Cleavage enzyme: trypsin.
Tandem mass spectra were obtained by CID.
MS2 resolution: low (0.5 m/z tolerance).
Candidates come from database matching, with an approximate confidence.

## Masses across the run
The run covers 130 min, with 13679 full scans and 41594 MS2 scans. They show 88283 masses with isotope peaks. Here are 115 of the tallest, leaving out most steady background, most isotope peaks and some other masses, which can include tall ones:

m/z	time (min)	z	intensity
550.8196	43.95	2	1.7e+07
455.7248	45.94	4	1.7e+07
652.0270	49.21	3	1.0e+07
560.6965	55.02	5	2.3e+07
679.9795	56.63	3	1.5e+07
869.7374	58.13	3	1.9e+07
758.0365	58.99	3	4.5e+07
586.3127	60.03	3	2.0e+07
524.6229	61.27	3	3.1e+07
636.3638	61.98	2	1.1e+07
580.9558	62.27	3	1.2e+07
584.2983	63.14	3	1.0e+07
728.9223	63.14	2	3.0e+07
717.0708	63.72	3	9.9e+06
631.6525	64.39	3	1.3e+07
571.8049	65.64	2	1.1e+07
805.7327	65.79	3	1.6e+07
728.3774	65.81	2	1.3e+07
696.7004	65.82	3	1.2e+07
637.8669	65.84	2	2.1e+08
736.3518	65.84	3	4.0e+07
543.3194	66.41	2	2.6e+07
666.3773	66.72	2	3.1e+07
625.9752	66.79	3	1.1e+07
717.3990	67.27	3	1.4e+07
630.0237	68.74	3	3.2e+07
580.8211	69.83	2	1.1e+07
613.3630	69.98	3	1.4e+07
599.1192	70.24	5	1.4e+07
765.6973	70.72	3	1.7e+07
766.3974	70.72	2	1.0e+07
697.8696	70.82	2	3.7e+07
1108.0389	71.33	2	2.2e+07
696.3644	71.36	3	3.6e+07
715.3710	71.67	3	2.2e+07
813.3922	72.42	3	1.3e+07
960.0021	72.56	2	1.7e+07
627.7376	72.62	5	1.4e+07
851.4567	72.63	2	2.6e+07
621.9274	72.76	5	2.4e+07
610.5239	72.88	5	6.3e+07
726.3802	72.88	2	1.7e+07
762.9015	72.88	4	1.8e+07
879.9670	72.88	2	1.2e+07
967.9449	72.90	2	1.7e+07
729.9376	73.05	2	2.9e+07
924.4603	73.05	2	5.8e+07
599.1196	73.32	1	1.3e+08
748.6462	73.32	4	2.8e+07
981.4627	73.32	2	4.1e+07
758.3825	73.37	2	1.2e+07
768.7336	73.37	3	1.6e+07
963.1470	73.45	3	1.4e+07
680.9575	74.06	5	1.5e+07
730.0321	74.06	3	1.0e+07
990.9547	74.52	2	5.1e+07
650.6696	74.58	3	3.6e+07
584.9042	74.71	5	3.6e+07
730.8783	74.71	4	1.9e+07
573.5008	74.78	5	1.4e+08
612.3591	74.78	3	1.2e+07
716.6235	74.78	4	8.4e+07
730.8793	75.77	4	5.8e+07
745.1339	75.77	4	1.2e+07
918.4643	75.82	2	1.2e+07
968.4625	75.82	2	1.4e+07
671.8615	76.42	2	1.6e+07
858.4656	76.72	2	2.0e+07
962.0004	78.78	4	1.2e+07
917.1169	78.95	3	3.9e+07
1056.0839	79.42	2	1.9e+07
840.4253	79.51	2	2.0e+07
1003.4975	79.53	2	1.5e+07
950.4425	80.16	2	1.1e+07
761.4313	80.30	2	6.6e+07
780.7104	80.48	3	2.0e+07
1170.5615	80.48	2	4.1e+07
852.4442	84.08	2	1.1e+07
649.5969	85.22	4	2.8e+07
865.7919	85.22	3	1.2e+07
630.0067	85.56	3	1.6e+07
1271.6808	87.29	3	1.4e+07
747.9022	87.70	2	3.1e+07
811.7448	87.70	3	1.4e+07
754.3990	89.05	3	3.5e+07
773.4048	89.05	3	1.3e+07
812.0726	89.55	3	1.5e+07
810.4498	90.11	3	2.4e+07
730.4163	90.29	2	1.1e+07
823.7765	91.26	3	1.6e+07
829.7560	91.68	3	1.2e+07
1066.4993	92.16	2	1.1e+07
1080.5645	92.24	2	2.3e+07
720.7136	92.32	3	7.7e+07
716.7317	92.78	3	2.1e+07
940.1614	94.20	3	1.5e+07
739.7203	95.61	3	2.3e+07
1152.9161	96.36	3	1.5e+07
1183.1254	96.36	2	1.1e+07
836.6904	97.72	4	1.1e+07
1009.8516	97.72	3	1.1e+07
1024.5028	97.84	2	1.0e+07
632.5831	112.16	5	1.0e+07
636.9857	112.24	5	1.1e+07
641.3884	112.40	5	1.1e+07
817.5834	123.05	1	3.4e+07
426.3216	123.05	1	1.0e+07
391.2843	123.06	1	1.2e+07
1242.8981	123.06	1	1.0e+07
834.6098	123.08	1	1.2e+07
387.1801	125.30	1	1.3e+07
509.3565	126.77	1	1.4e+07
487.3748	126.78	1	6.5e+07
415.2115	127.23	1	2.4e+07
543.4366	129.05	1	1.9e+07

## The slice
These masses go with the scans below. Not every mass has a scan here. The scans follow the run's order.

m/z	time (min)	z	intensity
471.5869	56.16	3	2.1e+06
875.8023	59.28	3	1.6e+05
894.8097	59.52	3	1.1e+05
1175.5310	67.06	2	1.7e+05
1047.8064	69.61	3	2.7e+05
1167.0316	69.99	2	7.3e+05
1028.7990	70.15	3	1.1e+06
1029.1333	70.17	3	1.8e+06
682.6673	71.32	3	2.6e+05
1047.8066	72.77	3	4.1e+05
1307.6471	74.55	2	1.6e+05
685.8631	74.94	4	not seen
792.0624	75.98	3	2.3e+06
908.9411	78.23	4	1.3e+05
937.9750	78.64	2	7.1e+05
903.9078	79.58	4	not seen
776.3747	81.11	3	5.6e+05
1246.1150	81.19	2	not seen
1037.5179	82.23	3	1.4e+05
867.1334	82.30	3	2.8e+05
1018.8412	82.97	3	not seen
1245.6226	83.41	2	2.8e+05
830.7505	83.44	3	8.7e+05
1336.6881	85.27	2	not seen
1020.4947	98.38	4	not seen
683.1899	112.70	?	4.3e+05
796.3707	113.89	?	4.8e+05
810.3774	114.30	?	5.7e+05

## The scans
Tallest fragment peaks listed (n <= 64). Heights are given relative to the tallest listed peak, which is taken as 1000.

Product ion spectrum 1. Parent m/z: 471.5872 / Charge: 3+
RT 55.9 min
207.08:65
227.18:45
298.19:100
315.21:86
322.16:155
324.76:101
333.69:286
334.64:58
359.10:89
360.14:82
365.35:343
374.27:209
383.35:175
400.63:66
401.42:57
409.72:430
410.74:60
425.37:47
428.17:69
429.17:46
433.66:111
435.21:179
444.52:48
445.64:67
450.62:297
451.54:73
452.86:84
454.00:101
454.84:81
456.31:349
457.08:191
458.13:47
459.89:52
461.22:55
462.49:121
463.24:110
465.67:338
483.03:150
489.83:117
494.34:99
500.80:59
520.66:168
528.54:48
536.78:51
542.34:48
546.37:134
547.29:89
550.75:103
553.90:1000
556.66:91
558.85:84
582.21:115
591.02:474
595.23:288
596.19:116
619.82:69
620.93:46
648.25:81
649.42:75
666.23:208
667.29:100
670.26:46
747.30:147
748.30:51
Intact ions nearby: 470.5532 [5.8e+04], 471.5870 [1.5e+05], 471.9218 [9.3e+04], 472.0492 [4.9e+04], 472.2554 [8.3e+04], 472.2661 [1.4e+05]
Peak labels: -
Best candidate: unidentified

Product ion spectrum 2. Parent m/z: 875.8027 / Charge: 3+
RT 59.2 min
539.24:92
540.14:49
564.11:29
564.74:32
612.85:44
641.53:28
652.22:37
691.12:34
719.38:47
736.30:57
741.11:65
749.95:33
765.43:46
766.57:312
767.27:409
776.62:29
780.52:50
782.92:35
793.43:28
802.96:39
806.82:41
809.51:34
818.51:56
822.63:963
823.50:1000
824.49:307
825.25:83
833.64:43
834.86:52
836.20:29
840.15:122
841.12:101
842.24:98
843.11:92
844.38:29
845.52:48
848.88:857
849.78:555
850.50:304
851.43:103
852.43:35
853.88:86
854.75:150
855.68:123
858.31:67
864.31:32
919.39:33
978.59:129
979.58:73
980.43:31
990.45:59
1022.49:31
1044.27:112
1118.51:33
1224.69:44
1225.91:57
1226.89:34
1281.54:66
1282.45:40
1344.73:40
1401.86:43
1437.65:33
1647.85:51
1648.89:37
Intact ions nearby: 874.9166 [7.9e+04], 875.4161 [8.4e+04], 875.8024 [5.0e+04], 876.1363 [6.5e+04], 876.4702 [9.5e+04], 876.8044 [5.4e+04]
Peak labels:
* 539.24 = b(5)
* 612.85 = y(10)^2
* 652.22 = b(6)
* 719.38 = y(13)^2
* 749.95 = b(15)^2
* 780.52 = b(7)
* 818.51 = b(16)^2
* 853.88 = b(17)^2
* 919.39 = y(7)
* 978.59 = b(9)
* 979.58 = b(9) isotope
* 990.45 = y(8)
* 1044.27 = y(19)^2
* 1224.69 = y(10)
* 1281.54 = y(11)
* 1282.45 = y(11) isotope
* 1344.73 = b(13)
* 1401.86 = b(14)
* 1437.65 = y(13)
* 1647.85 = y(15)
* 1648.89 = y(15) isotope
Best candidate: RLPGDIQVVPIGVGPHANMQELER, probability 99%

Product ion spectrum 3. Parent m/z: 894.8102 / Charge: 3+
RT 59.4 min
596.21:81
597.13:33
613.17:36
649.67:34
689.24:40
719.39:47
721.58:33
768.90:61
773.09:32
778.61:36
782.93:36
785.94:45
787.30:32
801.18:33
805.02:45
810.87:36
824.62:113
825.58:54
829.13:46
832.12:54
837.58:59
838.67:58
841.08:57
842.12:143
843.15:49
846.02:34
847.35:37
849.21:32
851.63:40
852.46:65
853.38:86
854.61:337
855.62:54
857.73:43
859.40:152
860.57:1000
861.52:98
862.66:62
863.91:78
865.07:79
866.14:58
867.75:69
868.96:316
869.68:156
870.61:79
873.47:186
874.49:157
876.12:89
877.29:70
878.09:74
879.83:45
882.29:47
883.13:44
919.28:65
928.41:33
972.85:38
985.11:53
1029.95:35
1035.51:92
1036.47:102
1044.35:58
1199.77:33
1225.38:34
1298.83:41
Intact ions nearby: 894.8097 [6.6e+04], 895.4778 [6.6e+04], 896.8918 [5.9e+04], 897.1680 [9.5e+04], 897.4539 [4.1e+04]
Peak labels:
* 596.21 = b(5)
* 597.13 = b(5) isotope
* 719.39 = y(13)^2
* 787.30 = y(6)-H2O
* 824.62 = y(15)^2
* 873.47 = b(17)-H2O^2
* 1035.51 = b(9)
Best candidate: [+57.0215]-RLPGDIQVVPIGVGPHANMQELER, probability 35%

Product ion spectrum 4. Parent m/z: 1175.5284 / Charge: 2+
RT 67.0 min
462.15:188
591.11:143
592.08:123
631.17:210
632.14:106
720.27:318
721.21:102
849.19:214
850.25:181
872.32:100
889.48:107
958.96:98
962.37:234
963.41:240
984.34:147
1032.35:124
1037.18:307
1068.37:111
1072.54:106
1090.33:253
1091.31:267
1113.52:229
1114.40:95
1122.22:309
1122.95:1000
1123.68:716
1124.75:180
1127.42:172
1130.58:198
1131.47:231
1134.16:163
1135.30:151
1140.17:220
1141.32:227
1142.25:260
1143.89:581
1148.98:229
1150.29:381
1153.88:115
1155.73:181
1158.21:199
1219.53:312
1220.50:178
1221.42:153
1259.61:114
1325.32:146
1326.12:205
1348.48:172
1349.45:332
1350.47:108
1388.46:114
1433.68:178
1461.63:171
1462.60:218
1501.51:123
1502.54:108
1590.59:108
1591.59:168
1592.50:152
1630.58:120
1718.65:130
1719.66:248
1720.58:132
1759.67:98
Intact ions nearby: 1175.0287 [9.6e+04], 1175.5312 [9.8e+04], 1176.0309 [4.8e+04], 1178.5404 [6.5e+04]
Peak labels:
* 462.15 = y(4)
* 591.11 = y(5)
* 720.27 = y(6)
* 721.21 = y(6) isotope
* 849.19 = y(7)
* 872.32 = b(7)-NH3
* 962.37 = y(8)
* 984.34 = b(8)-H2O
* 1037.18 = y(17)^2
* 1090.33 = y(9)
* 1113.52 = b(9)-H2O
* 1131.47 = b(9)
* 1219.53 = y(10)
* 1220.50 = y(10) isotope
* 1348.48 = y(11)
* 1388.46 = b(11)
* 1461.63 = y(12)
* 1501.51 = b(12)
* 1502.54 = b(12) isotope
* 1590.59 = y(13)
* 1630.58 = b(13)
* 1718.65 = y(14)
* 1759.67 = b(14)
Best candidate: M[+15.9949]Q[+0.9840]QNIQELEEQLEEEESAR, probability 35%; alternatively M[+15.9949]QQN[+0.9840]IQELEEQLEEEESAR, probability 25%; alternatively M[+15.9949]QQ[+0.9840]NIQELEEQLEEEESAR, probability 20%; alternatively M[+15.9949]QQNIQ[+0.9840]ELEEQLEEEESAR, probability 10%
Positional isomers that this scan does not fully resolve.

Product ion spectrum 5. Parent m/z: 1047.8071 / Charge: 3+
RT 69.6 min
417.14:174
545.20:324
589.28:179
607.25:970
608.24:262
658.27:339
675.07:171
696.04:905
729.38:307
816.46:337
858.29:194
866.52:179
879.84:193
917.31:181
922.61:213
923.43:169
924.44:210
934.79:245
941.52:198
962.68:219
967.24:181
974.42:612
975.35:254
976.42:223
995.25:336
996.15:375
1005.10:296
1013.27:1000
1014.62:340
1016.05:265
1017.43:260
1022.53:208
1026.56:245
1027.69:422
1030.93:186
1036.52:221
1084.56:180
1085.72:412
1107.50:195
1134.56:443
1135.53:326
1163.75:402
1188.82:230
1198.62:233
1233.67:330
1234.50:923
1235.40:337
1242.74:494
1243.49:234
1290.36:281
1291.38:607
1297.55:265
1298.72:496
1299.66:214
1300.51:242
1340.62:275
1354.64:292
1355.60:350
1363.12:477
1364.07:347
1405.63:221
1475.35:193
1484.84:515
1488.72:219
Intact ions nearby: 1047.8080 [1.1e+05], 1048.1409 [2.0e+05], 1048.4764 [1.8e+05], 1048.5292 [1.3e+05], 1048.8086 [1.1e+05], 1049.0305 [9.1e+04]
Peak labels:
* 417.14 = y(3)
* 545.20 = y(4)
* 658.27 = y(5)
* 729.38 = y(6)
* 816.46 = y(7)
* 879.84 = b(15)^2
* 917.31 = y(8)
* 974.42 = y(9)
* 975.35 = y(9) isotope
* 1084.56 = b(18)^2
* 1134.56 = y(10)
* 1135.53 = y(10) isotope
* 1163.75 = b(20)^2
* 1234.50 = y(22)^2
* 1242.74 = b(22)^2
* 1297.55 = y(11)
* 1363.12 = b(24)^2
* 1488.72 = y(26)-H2O^2
Best candidate: FWEVIGEEH[+57.0215]GIDC[+57.0215]AGSYC[+57.0215]GTSALQLER, probability 35%; alternatively FWEVIGEE[+57.0215]HGIDC[+57.0215]AGSYC[+57.0215]GTSALQLER, probability 10%; alternatively FWEVIGE[+57.0215]EHGIDC[+57.0215]AGSYC[+57.0215]GTSALQLER, probability 10%; alternatively FWEVIGEEHGID[+57.0215]C[+57.0215]AGSYC[+57.0215]GTSALQLER, probability 5%
Positional isomers that this scan does not fully resolve.

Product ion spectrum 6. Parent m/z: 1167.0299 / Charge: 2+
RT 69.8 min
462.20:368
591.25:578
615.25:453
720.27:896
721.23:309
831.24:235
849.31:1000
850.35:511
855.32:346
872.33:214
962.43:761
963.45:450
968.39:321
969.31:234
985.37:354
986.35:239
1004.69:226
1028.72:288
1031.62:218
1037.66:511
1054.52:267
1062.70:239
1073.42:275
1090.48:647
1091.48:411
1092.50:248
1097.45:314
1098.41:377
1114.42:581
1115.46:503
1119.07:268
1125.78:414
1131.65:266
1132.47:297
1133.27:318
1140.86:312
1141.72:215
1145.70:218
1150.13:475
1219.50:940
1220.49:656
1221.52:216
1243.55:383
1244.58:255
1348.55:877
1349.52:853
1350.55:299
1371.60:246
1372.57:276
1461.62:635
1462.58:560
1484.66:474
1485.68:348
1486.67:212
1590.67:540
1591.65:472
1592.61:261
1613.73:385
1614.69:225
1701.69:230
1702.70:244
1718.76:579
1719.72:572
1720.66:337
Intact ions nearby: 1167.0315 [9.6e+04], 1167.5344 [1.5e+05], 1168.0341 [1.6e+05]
Peak labels:
* 462.20 = y(4)
* 591.25 = y(5)
* 615.25 = b(5)
* 720.27 = y(6)
* 721.23 = y(6) isotope
* 831.24 = y(7)-H2O
* 849.31 = y(7)
* 850.35 = y(7) isotope
* 855.32 = b(7)-NH3
* 872.33 = b(7)
* 962.43 = y(8)
* 963.45 = y(8) isotope
* 968.39 = b(8)-NH3
* 969.31 = b(8)-NH3 isotope
* 985.37 = b(8)
* 986.35 = b(8) isotope
* 1037.66 = y(17)^2
* 1073.42 = y(9)-NH3
* 1090.48 = y(9)
* 1091.48 = y(9) isotope
* 1114.42 = b(9)
* 1115.46 = b(9) isotope
* 1219.50 = y(10)
* 1220.49 = y(10) isotope
* 1243.55 = b(10)
* 1244.58 = b(10) isotope
* 1348.55 = y(11)
* 1349.52 = y(11) isotope
* 1371.60 = b(11)
* 1461.62 = y(12)
* 1462.58 = y(12) isotope
* 1484.66 = b(12)
* 1485.68 = b(12) isotope
* 1590.67 = y(13)
* 1591.65 = y(13) isotope
* 1613.73 = b(13)
* 1614.69 = b(13) isotope
* 1701.69 = y(14)-NH3
* 1702.70 = y(14)-NH3 isotope
* 1718.76 = y(14)
* 1719.72 = y(14) isotope
Best candidate: MQQNIQELEEQLEEEESAR, probability 99%

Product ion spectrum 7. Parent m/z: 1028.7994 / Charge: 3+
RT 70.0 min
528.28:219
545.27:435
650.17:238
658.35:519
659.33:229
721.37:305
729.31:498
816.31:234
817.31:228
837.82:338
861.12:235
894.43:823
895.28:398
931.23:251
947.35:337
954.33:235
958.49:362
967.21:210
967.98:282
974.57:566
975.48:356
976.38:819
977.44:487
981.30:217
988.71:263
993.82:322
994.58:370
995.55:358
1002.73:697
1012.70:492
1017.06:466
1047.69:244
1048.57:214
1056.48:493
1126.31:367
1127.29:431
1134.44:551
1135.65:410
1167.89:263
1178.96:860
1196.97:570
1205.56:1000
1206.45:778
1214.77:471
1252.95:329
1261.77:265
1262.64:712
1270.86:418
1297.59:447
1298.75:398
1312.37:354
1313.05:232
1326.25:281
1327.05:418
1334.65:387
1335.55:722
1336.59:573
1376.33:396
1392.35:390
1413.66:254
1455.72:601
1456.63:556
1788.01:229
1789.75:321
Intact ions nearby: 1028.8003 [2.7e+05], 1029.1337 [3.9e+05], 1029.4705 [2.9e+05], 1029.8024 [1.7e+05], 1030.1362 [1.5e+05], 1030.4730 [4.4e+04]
Peak labels:
* 528.28 = y(4)-NH3
* 545.27 = y(4)
* 658.35 = y(5)
* 659.33 = y(5) isotope
* 721.37 = y(13)^2
* 729.31 = y(6)
* 816.31 = y(7)
* 894.43 = y(16)^2 or b(16)^2
* 974.57 = y(9)
* 975.48 = y(9) isotope
* 976.38 = b(17)^2
* 1134.44 = y(10)
* 1167.89 = y(21)-H2O^2
* 1178.96 = b(21)^2
* 1205.56 = y(22)^2
* 1261.77 = b(23)-H2O^2 or y(23)^2
* 1270.86 = b(23)^2
* 1297.59 = y(11) or b(11)
* 1334.65 = b(24)^2
* 1376.33 = y(25)^2
* 1455.72 = b(26)^2
Best candidate: FWEVIGEEHGIDC[+57.0215]AGSYC[+57.0215]GTSALQLER, probability 99%

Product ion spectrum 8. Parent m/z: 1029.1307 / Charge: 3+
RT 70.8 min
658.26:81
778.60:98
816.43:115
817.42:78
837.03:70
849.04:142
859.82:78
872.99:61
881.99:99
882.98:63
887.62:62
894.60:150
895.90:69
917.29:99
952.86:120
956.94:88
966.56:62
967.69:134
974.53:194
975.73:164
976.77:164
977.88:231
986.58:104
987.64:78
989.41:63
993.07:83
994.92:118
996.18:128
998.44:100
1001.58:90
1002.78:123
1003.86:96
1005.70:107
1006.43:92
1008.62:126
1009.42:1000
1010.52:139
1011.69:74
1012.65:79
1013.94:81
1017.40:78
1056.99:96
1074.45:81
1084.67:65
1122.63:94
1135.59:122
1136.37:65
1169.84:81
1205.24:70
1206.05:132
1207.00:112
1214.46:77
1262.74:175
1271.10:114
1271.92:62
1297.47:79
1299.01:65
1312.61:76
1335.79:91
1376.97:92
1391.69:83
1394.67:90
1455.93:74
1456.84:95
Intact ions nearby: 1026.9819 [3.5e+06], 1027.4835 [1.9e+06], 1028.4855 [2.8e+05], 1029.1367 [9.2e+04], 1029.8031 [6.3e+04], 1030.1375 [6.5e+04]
Peak labels: -
Best candidate: not identified

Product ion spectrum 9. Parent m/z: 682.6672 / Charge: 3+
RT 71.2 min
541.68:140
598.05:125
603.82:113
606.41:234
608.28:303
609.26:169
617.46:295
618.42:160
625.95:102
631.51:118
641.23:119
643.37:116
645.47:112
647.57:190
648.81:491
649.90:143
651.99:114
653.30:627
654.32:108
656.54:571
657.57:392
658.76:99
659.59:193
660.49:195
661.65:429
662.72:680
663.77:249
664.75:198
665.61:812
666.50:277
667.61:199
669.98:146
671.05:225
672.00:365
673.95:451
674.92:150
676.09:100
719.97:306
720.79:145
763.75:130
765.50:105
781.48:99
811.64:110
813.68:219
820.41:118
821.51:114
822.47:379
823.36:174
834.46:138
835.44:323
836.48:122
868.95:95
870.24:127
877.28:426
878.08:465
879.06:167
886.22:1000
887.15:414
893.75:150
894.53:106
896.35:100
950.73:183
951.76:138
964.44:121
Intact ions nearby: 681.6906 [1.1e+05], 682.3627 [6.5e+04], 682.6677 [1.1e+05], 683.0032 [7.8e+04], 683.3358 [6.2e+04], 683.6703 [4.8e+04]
Peak labels:
* 606.41 = b(9)^2
* 608.28 = y(5)
* 672.00 = y(11)^2
* 719.97 = b(11)^2
* 820.41 = b(13)^2
* 835.44 = y(7)
* 836.48 = y(7) isotope
* 886.22 = y(14)^2
* 950.73 = b(15)^2
* 964.44 = y(8)
Best candidate: [+57.0215]-SMQNWHQLENLSNFIK, probability 65%; alternatively SM[+57.0215]QNWHQLENLSNFIK, probability 5%
Positional isomers that this scan does not fully resolve.

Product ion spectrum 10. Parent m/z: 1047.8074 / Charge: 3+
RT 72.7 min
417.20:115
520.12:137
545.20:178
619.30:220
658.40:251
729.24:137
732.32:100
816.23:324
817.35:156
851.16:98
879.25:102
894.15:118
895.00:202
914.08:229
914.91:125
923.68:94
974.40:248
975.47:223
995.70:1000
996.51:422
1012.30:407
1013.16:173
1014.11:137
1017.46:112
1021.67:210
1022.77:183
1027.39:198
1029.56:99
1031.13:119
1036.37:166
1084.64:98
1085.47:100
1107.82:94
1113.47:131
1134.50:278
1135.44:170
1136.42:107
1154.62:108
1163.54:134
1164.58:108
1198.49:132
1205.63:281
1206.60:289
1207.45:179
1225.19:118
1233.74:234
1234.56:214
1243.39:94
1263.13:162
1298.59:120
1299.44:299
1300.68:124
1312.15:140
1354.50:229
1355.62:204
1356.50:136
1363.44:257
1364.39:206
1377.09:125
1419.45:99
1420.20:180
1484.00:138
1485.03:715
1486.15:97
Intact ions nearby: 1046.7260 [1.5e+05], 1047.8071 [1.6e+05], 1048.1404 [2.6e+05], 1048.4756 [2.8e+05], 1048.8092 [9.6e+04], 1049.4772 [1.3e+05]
Against scan 7, the neutral mass is about 57.02 Da heavier. Shared peaks include scan 7's y(4), y(5), y(6), y(7), y(9), y(10) and y(22)^2. Moved by the same mass, divided by the ion's charge: scan 7's b(23)^2 to 1299.44, b(24)^2 to 1363.44, b(26)^2 to 1484.00.
Peak labels:
* 417.20 = y(3)
* 520.12 = b(3)
* 545.20 = y(4)
* 619.30 = b(4)
* 658.40 = y(5)
* 729.24 = y(6)
* 732.32 = b(5)
* 816.23 = y(7)
* 817.35 = y(7) isotope
* 851.16 = b(14)^2
* 879.25 = b(15)^2
* 974.40 = y(9)
* 995.70 = b(17)-H2O^2
* 1084.64 = b(18)^2
* 1134.50 = y(10)
* 1135.44 = y(10) isotope
* 1154.62 = b(20)-H2O^2
* 1163.54 = b(20)^2
* 1205.63 = y(22)^2
* 1299.44 = b(23)^2
* 1354.50 = b(11)
* 1355.62 = b(11) isotope
* 1363.44 = b(24)^2
* 1419.45 = b(25)^2
* 1484.00 = b(26)^2
Best candidate: [+57.0215]-FWEVIGEEHGIDC[+57.0215]AGSYC[+57.0215]GTSALQLER, probability 65%

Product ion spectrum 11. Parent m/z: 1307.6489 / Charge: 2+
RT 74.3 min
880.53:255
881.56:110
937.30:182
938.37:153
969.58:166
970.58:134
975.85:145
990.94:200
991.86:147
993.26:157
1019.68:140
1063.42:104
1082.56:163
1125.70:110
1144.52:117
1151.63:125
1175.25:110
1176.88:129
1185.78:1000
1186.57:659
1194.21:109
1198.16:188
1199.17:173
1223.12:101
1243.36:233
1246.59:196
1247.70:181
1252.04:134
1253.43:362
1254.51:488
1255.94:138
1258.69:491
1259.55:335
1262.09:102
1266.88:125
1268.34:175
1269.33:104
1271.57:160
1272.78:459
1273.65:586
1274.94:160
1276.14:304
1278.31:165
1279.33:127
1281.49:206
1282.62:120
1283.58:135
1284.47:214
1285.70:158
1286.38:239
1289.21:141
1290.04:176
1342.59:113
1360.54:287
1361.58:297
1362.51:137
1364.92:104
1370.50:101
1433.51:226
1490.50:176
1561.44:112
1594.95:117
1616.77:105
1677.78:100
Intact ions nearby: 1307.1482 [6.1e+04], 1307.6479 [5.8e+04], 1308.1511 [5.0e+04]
Peak labels:
* 880.53 = b(8)
* 881.56 = b(8) isotope
* 937.30 = b(9)
* 1185.78 = b(22)^2
* 1253.43 = y(11)
* 1342.59 = b(13)-H2O
* 1360.54 = b(13)
* 1361.58 = b(13) isotope
* 1677.78 = b(16)
Best candidate: ERIPEALAGPPNDFGLFLSDDDPK at M+1, probability 40%

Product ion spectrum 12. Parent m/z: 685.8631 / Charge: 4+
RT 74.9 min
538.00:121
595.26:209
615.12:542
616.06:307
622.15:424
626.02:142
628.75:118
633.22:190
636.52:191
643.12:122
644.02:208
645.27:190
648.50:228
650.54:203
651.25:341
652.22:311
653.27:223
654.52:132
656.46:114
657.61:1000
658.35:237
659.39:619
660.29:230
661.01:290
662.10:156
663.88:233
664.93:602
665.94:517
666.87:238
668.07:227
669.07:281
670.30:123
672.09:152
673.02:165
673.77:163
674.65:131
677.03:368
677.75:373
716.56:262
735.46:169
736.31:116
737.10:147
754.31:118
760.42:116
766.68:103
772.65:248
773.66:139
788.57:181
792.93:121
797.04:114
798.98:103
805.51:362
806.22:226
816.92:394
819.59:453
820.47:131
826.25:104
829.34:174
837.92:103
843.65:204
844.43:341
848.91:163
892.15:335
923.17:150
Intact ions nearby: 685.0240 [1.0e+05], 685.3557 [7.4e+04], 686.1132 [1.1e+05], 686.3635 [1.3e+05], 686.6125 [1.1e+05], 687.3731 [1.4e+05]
Peak labels:
* 659.39 = y(5)-H2O
* 660.29 = y(5)-H2O isotope
* 760.42 = b(13)^2
* 792.93 = y(13)^2
* 843.65 = y(14)^2
* 892.15 = y(15)^2
Best candidate: NPDVEKDC[+57.0215]PTIIHFVLANINFRK, probability 99%

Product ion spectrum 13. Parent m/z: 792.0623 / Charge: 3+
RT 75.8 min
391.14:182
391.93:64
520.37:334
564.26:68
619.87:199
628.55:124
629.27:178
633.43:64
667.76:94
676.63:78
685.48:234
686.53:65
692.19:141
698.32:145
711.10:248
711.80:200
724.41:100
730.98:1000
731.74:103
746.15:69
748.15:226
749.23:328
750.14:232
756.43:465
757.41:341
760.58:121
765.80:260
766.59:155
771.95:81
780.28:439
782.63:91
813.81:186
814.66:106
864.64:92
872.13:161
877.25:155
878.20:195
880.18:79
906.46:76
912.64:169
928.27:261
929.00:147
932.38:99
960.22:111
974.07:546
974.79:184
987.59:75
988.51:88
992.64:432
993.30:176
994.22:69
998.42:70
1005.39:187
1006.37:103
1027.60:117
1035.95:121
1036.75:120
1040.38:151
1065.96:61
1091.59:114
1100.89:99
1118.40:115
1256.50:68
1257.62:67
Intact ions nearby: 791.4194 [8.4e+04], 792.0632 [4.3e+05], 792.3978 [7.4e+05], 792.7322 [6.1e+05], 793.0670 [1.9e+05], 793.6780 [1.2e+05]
Peak labels:
* 391.14 = y(3)
* 520.37 = y(4)
* 564.26 = b(9)^2
* 619.87 = b(10)-H2O^2
* 629.27 = b(10)^2
* 633.43 = y(5)
* 667.76 = y(11)^2
* 685.48 = b(11)^2
* 698.32 = b(5)
* 724.41 = y(12)^2
* 748.15 = y(6)
* 749.23 = b(12)^2
* 813.81 = b(13)^2
* 877.25 = y(7)
* 928.27 = b(15)^2
* 960.22 = y(16)^2
* 987.59 = y(8)-H2O
* 992.64 = b(16)^2
* 1005.39 = y(8)
* 1006.37 = y(8) isotope
* 1035.95 = b(17)^2
* 1040.38 = b(8)
* 1091.59 = b(18)-H2O^2
* 1100.89 = b(18)^2
* 1118.40 = y(9)
* 1256.50 = b(10)
* 1257.62 = b(10) isotope
Best candidate: [+57.0215]-IRELETQISELQEDLESER, probability 65%; alternatively IRE[+57.0215]LETQISELQEDLESER, probability 5%
Positional isomers that this scan does not fully resolve.

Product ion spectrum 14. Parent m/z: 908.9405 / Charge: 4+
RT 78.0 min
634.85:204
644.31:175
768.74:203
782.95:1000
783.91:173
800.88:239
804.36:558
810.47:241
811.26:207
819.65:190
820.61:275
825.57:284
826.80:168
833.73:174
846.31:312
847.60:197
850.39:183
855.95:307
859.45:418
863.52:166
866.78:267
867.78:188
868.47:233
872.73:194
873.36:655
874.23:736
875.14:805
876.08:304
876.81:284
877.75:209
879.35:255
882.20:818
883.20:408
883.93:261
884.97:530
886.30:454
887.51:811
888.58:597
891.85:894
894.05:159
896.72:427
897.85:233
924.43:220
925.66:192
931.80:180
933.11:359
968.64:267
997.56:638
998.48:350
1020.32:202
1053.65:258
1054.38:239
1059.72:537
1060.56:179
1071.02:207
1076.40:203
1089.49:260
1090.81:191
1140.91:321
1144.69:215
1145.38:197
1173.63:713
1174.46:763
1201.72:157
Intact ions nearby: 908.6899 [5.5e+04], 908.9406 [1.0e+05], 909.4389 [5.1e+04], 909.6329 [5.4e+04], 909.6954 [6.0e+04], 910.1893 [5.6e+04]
Peak labels:
* 782.95 = y(21)^3
* 933.11 = y(16)^2
* 997.56 = y(17)^2
* 1089.49 = y(19)^2
* 1173.63 = y(21)^2
Best candidate: TVC[+57.0215]IYGHLDVQPAALEDGWDSEPFTLVEREGK at M+1, probability 85%

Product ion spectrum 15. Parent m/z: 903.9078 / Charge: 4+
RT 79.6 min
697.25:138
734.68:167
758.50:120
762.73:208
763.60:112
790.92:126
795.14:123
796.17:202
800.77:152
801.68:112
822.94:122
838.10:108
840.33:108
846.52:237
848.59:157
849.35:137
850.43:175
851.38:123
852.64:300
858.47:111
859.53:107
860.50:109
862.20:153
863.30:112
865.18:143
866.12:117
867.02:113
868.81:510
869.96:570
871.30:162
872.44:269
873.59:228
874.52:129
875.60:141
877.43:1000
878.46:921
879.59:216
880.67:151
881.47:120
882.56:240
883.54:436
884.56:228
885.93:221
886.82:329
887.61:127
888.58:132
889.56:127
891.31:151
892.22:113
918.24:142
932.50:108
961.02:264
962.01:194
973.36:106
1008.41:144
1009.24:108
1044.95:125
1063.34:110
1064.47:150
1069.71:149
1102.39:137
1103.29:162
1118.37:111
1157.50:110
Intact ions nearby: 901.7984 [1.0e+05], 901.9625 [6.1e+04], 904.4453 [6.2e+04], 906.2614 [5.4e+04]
Peak labels: -
Best candidate: unassigned

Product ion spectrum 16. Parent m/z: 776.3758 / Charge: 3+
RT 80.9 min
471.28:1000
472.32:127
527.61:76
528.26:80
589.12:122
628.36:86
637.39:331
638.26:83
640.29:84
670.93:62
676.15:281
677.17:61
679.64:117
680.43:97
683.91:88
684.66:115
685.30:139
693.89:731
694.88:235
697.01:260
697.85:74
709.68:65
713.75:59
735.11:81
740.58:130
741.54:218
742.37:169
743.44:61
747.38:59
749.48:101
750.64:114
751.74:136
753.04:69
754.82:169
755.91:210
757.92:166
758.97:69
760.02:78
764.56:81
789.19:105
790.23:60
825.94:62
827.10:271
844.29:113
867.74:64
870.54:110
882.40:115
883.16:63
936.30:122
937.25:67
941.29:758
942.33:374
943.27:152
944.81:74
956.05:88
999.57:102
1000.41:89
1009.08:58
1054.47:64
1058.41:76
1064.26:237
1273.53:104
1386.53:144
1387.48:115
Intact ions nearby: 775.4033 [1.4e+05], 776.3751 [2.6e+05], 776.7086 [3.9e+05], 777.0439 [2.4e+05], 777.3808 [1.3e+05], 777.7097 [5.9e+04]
Peak labels:
* 471.28 = y(9)^2
* 628.36 = y(6)-H2O or b(11)-H2O^2
* 637.39 = b(11)^2
* 693.89 = b(12)^2
* 747.38 = y(7)
* 825.94 = y(15)^2
* 844.29 = y(8)
* 882.40 = y(16)^2
* 941.29 = y(9)
* 942.33 = y(9) isotope
* 956.05 = y(17)^2
* 999.57 = y(18)^2
* 1054.47 = y(10)
* 1064.26 = y(19)^2
* 1273.53 = b(11)
* 1386.53 = b(12)
* 1387.48 = b(12) isotope
Best candidate: SLESFLDC[+57.0215]SLVLPPTDAPSEK plus a sodium ion in place of a proton (+21.982 Da), site not determined, probability 40%

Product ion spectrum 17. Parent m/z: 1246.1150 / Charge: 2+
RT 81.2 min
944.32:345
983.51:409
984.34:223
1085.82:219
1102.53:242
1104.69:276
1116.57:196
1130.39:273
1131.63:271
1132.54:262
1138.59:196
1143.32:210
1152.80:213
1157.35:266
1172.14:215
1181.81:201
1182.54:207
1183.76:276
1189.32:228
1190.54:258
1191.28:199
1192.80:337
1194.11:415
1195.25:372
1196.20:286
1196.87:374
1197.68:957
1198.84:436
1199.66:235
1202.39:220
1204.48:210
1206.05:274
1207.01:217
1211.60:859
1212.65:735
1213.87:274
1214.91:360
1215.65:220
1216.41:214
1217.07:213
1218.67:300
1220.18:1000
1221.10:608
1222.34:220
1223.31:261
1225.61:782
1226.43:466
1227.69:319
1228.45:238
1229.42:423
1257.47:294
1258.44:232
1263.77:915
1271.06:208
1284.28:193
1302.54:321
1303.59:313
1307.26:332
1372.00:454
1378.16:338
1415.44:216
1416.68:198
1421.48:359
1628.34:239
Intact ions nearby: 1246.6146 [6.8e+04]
Peak labels:
* 944.32 = y(9) or b(8)-NH3
* 1302.54 = y(13)
* 1303.59 = y(13) isotope
Best candidate: QEAFLENEDLGN[+0.9840]SVGSVEALLQK, probability 20%; alternatively QEAFLENEDLGNSVGSVEALLQ[+0.9840]K, probability 10%
Positional isomers that this scan does not fully resolve.

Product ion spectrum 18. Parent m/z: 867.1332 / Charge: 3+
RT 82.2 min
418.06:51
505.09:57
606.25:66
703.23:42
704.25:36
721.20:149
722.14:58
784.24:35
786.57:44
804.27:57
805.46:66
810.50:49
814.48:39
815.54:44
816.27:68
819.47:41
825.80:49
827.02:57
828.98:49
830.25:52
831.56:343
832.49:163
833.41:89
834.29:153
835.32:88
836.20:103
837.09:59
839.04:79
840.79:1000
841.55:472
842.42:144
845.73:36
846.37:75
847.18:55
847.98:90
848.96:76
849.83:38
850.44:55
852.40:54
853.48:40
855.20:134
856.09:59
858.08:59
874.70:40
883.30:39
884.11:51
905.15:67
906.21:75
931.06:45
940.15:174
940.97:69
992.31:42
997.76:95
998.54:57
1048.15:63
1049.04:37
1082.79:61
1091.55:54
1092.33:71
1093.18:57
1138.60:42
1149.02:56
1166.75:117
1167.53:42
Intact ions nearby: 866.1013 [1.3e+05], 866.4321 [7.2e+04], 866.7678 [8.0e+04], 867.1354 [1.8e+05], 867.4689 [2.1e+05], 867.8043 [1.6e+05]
Peak labels:
* 418.06 = y(3)
* 505.09 = y(4)
* 703.23 = y(6)-H2O
* 721.20 = y(6)
* 722.14 = y(6) isotope
* 816.27 = y(7)-H2O
* 834.29 = y(7)
* 835.32 = y(7) isotope
* 847.98 = b(16)^2
* 852.40 = b(8)
* 940.15 = b(18)^2
* 992.31 = y(9)
* 997.76 = b(19)^2
* 1091.55 = b(21)^2
Best candidate: TILKAPDIILLDEATSALDTSNER, probability 90%

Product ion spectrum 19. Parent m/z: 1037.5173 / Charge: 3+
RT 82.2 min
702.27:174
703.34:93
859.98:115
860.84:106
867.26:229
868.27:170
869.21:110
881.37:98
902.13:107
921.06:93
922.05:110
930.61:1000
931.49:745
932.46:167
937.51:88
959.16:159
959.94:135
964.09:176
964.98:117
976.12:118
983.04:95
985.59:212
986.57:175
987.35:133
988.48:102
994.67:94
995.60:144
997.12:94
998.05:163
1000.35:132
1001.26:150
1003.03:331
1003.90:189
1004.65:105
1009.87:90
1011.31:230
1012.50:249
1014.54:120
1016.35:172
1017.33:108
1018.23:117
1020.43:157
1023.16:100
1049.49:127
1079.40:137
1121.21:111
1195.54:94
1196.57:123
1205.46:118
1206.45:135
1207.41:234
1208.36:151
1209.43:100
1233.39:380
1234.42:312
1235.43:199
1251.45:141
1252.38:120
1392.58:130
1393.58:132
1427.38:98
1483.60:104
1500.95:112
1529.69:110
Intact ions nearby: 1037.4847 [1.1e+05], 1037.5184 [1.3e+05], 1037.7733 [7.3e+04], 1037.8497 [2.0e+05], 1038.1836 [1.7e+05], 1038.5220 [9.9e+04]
Peak labels:
* 702.27 = y(7) or b(6)
* 859.98 = b(15)^2
* 930.61 = y(17)^2
* 1049.49 = y(10)
* 1205.46 = y(22)^2 or b(21)^2
* 1233.39 = b(22)^2 or b(11)-H2O
* 1251.45 = b(11)
* 1252.38 = b(11) isotope
* 1392.58 = y(13)
* 1393.58 = y(13) isotope
Best candidate: [+57.0215]-LEDGTEFDSSLPQNQPFVFSLGTGQVIK, probability 30%

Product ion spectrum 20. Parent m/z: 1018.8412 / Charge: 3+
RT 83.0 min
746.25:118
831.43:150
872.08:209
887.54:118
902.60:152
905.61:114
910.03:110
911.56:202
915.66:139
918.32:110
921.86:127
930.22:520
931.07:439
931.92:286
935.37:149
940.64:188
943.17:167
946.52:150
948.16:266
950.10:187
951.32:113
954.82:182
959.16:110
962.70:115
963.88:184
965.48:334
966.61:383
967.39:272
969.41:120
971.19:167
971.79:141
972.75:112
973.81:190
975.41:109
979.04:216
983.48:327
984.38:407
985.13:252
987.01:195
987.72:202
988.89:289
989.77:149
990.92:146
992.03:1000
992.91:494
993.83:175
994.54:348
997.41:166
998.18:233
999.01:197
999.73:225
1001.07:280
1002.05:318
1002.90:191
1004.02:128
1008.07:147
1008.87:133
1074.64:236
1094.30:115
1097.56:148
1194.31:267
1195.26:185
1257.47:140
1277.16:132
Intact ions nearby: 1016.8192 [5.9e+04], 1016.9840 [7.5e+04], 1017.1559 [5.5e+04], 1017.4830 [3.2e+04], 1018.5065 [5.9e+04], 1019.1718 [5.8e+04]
Peak labels: -
Best candidate: no confident match

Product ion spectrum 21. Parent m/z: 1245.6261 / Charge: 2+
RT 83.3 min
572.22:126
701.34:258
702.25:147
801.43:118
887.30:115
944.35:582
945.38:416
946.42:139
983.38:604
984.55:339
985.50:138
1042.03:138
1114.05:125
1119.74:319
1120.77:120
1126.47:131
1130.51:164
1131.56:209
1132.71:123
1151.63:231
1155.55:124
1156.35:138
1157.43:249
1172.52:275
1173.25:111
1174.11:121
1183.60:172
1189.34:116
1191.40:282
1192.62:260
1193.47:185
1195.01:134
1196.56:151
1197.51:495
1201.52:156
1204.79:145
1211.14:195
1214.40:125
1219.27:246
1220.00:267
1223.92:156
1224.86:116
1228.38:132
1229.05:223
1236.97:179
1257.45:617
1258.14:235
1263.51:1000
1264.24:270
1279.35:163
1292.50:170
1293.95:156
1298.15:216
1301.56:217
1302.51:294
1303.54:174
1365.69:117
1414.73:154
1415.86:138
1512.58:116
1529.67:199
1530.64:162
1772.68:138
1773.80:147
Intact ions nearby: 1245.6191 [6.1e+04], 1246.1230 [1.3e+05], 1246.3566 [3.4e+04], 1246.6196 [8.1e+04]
Peak labels:
* 572.22 = y(5) or b(5)-NH3
* 701.34 = y(6)
* 702.25 = y(6) isotope
* 887.30 = y(8)
* 944.35 = y(9)
* 945.38 = y(9) isotope
* 1130.51 = y(11)
* 1172.52 = b(10)-NH3 or y(22)-H2O^2
* 1189.34 = b(10)
* 1228.38 = b(11)-H2O
* 1301.56 = y(13)
* 1414.73 = y(14)
* 1415.86 = y(14) isotope
* 1512.58 = y(15)-NH3
* 1529.67 = y(15)
* 1530.64 = y(15) isotope
* 1772.68 = y(17) or b(17)-NH3
Best candidate: QEAFLENEDLGNSVGSVEALLQK, probability 90%

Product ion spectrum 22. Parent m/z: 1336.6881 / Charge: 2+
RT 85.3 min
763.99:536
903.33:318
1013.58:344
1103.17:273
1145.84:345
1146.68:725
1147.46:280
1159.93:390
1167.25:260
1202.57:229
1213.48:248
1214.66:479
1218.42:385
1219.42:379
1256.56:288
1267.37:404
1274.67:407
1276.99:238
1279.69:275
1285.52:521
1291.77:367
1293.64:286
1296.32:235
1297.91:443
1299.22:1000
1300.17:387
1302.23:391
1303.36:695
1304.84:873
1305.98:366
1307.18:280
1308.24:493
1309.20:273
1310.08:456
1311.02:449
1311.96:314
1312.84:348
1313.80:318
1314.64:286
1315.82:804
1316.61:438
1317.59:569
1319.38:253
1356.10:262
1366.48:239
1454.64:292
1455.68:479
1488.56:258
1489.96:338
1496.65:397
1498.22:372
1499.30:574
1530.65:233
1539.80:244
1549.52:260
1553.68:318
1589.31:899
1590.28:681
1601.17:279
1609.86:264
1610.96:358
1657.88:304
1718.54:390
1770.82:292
Peak labels: -
Best candidate: unassigned

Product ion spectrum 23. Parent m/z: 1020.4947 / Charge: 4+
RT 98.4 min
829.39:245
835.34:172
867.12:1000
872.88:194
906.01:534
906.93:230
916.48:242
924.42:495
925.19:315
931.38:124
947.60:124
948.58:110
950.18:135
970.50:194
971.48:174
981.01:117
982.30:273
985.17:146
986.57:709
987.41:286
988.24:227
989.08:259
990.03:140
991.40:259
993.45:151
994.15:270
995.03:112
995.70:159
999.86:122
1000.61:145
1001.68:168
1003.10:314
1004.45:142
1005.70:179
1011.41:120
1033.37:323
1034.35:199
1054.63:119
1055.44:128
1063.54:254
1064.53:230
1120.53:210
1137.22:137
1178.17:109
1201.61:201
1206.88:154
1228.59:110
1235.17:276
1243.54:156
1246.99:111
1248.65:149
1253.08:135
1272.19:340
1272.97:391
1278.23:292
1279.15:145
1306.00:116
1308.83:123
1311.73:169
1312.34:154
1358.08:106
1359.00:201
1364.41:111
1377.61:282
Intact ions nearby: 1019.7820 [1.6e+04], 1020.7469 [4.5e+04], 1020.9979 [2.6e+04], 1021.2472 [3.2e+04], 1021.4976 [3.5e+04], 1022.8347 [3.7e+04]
Peak labels:
* 906.01 = b(16)^2 or b(24)^3
* 970.50 = b(17)^2
* 1033.37 = y(9)
* 1034.35 = y(9) isotope
* 1063.54 = b(19)^2
* 1120.53 = y(10)
* 1137.22 = b(20)^2
* 1201.61 = b(21)^2
* 1272.19 = y(34)^3
* 1308.83 = b(23)^2
* 1358.08 = b(24)^2
* 1364.41 = y(12)
Best candidate: [+57.0215]-AHFNLDESGVLSLDRVESVFETLVEDSPEEESTLTK, probability 25%; alternatively AH[+57.0215]FNLDESGVLSLDRVESVFETLVEDSPEEESTLTK, probability 15%
Positional isomers that this scan does not fully resolve.

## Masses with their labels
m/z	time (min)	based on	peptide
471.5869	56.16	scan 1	unknown
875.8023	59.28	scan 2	RLPGDIQVVPIGVGPHANMQELER
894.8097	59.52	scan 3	[+57.0215]-RLPGDIQVVPIGVGPHANMQELER (only a guess)
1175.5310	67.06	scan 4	M[+15.9949]Q[+0.9840]QNIQELEEQLEEEESAR (site uncertain)
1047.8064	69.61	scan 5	FWEVIGEEH[+57.0215]GIDC[+57.0215]AGSYC[+57.0215]GTSALQLER (only a guess)
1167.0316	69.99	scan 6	MQQNIQELEEQLEEEESAR
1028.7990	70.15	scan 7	FWEVIGEEHGIDC[+57.0215]AGSYC[+57.0215]GTSALQLER
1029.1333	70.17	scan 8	unknown
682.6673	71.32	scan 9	[+57.0215]-SMQNWHQLENLSNFIK (uncertain)
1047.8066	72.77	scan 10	[+57.0215]-FWEVIGEEHGIDC[+57.0215]AGSYC[+57.0215]GTSALQLER (uncertain)
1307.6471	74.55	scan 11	ERIPEALAGPPNDFGLFLSDDDPK at M+1 (only a guess)
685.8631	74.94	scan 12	NPDVEKDC[+57.0215]PTIIHFVLANINFRK
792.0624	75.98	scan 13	[+57.0215]-IRELETQISELQEDLESER (uncertain)
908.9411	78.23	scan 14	TVC[+57.0215]IYGHLDVQPAALEDGWDSEPFTLVEREGK at M+1
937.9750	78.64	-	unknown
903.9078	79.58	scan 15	unknown
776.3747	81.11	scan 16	SLESFLDC[+57.0215]SLVLPPTDAPSEK and a sodium ion in place of a proton (+21.982 Da), position not fixed by the fragments (only a guess)
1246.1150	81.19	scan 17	QEAFLENEDLGN[+0.9840]SVGSVEALLQK (only a guess)
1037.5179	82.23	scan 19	[+57.0215]-LEDGTEFDSSLPQNQPFVFSLGTGQVIK (only a guess)
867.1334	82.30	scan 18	TILKAPDIILLDEATSALDTSNER
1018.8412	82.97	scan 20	unknown
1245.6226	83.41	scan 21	QEAFLENEDLGNSVGSVEALLQK
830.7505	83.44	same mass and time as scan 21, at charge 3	QEAFLENEDLGNSVGSVEALLQK
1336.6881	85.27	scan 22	unknown
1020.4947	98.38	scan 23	[+57.0215]-AHFNLDESGVLSLDRVESVFETLVEDSPEEESTLTK (only a guess)
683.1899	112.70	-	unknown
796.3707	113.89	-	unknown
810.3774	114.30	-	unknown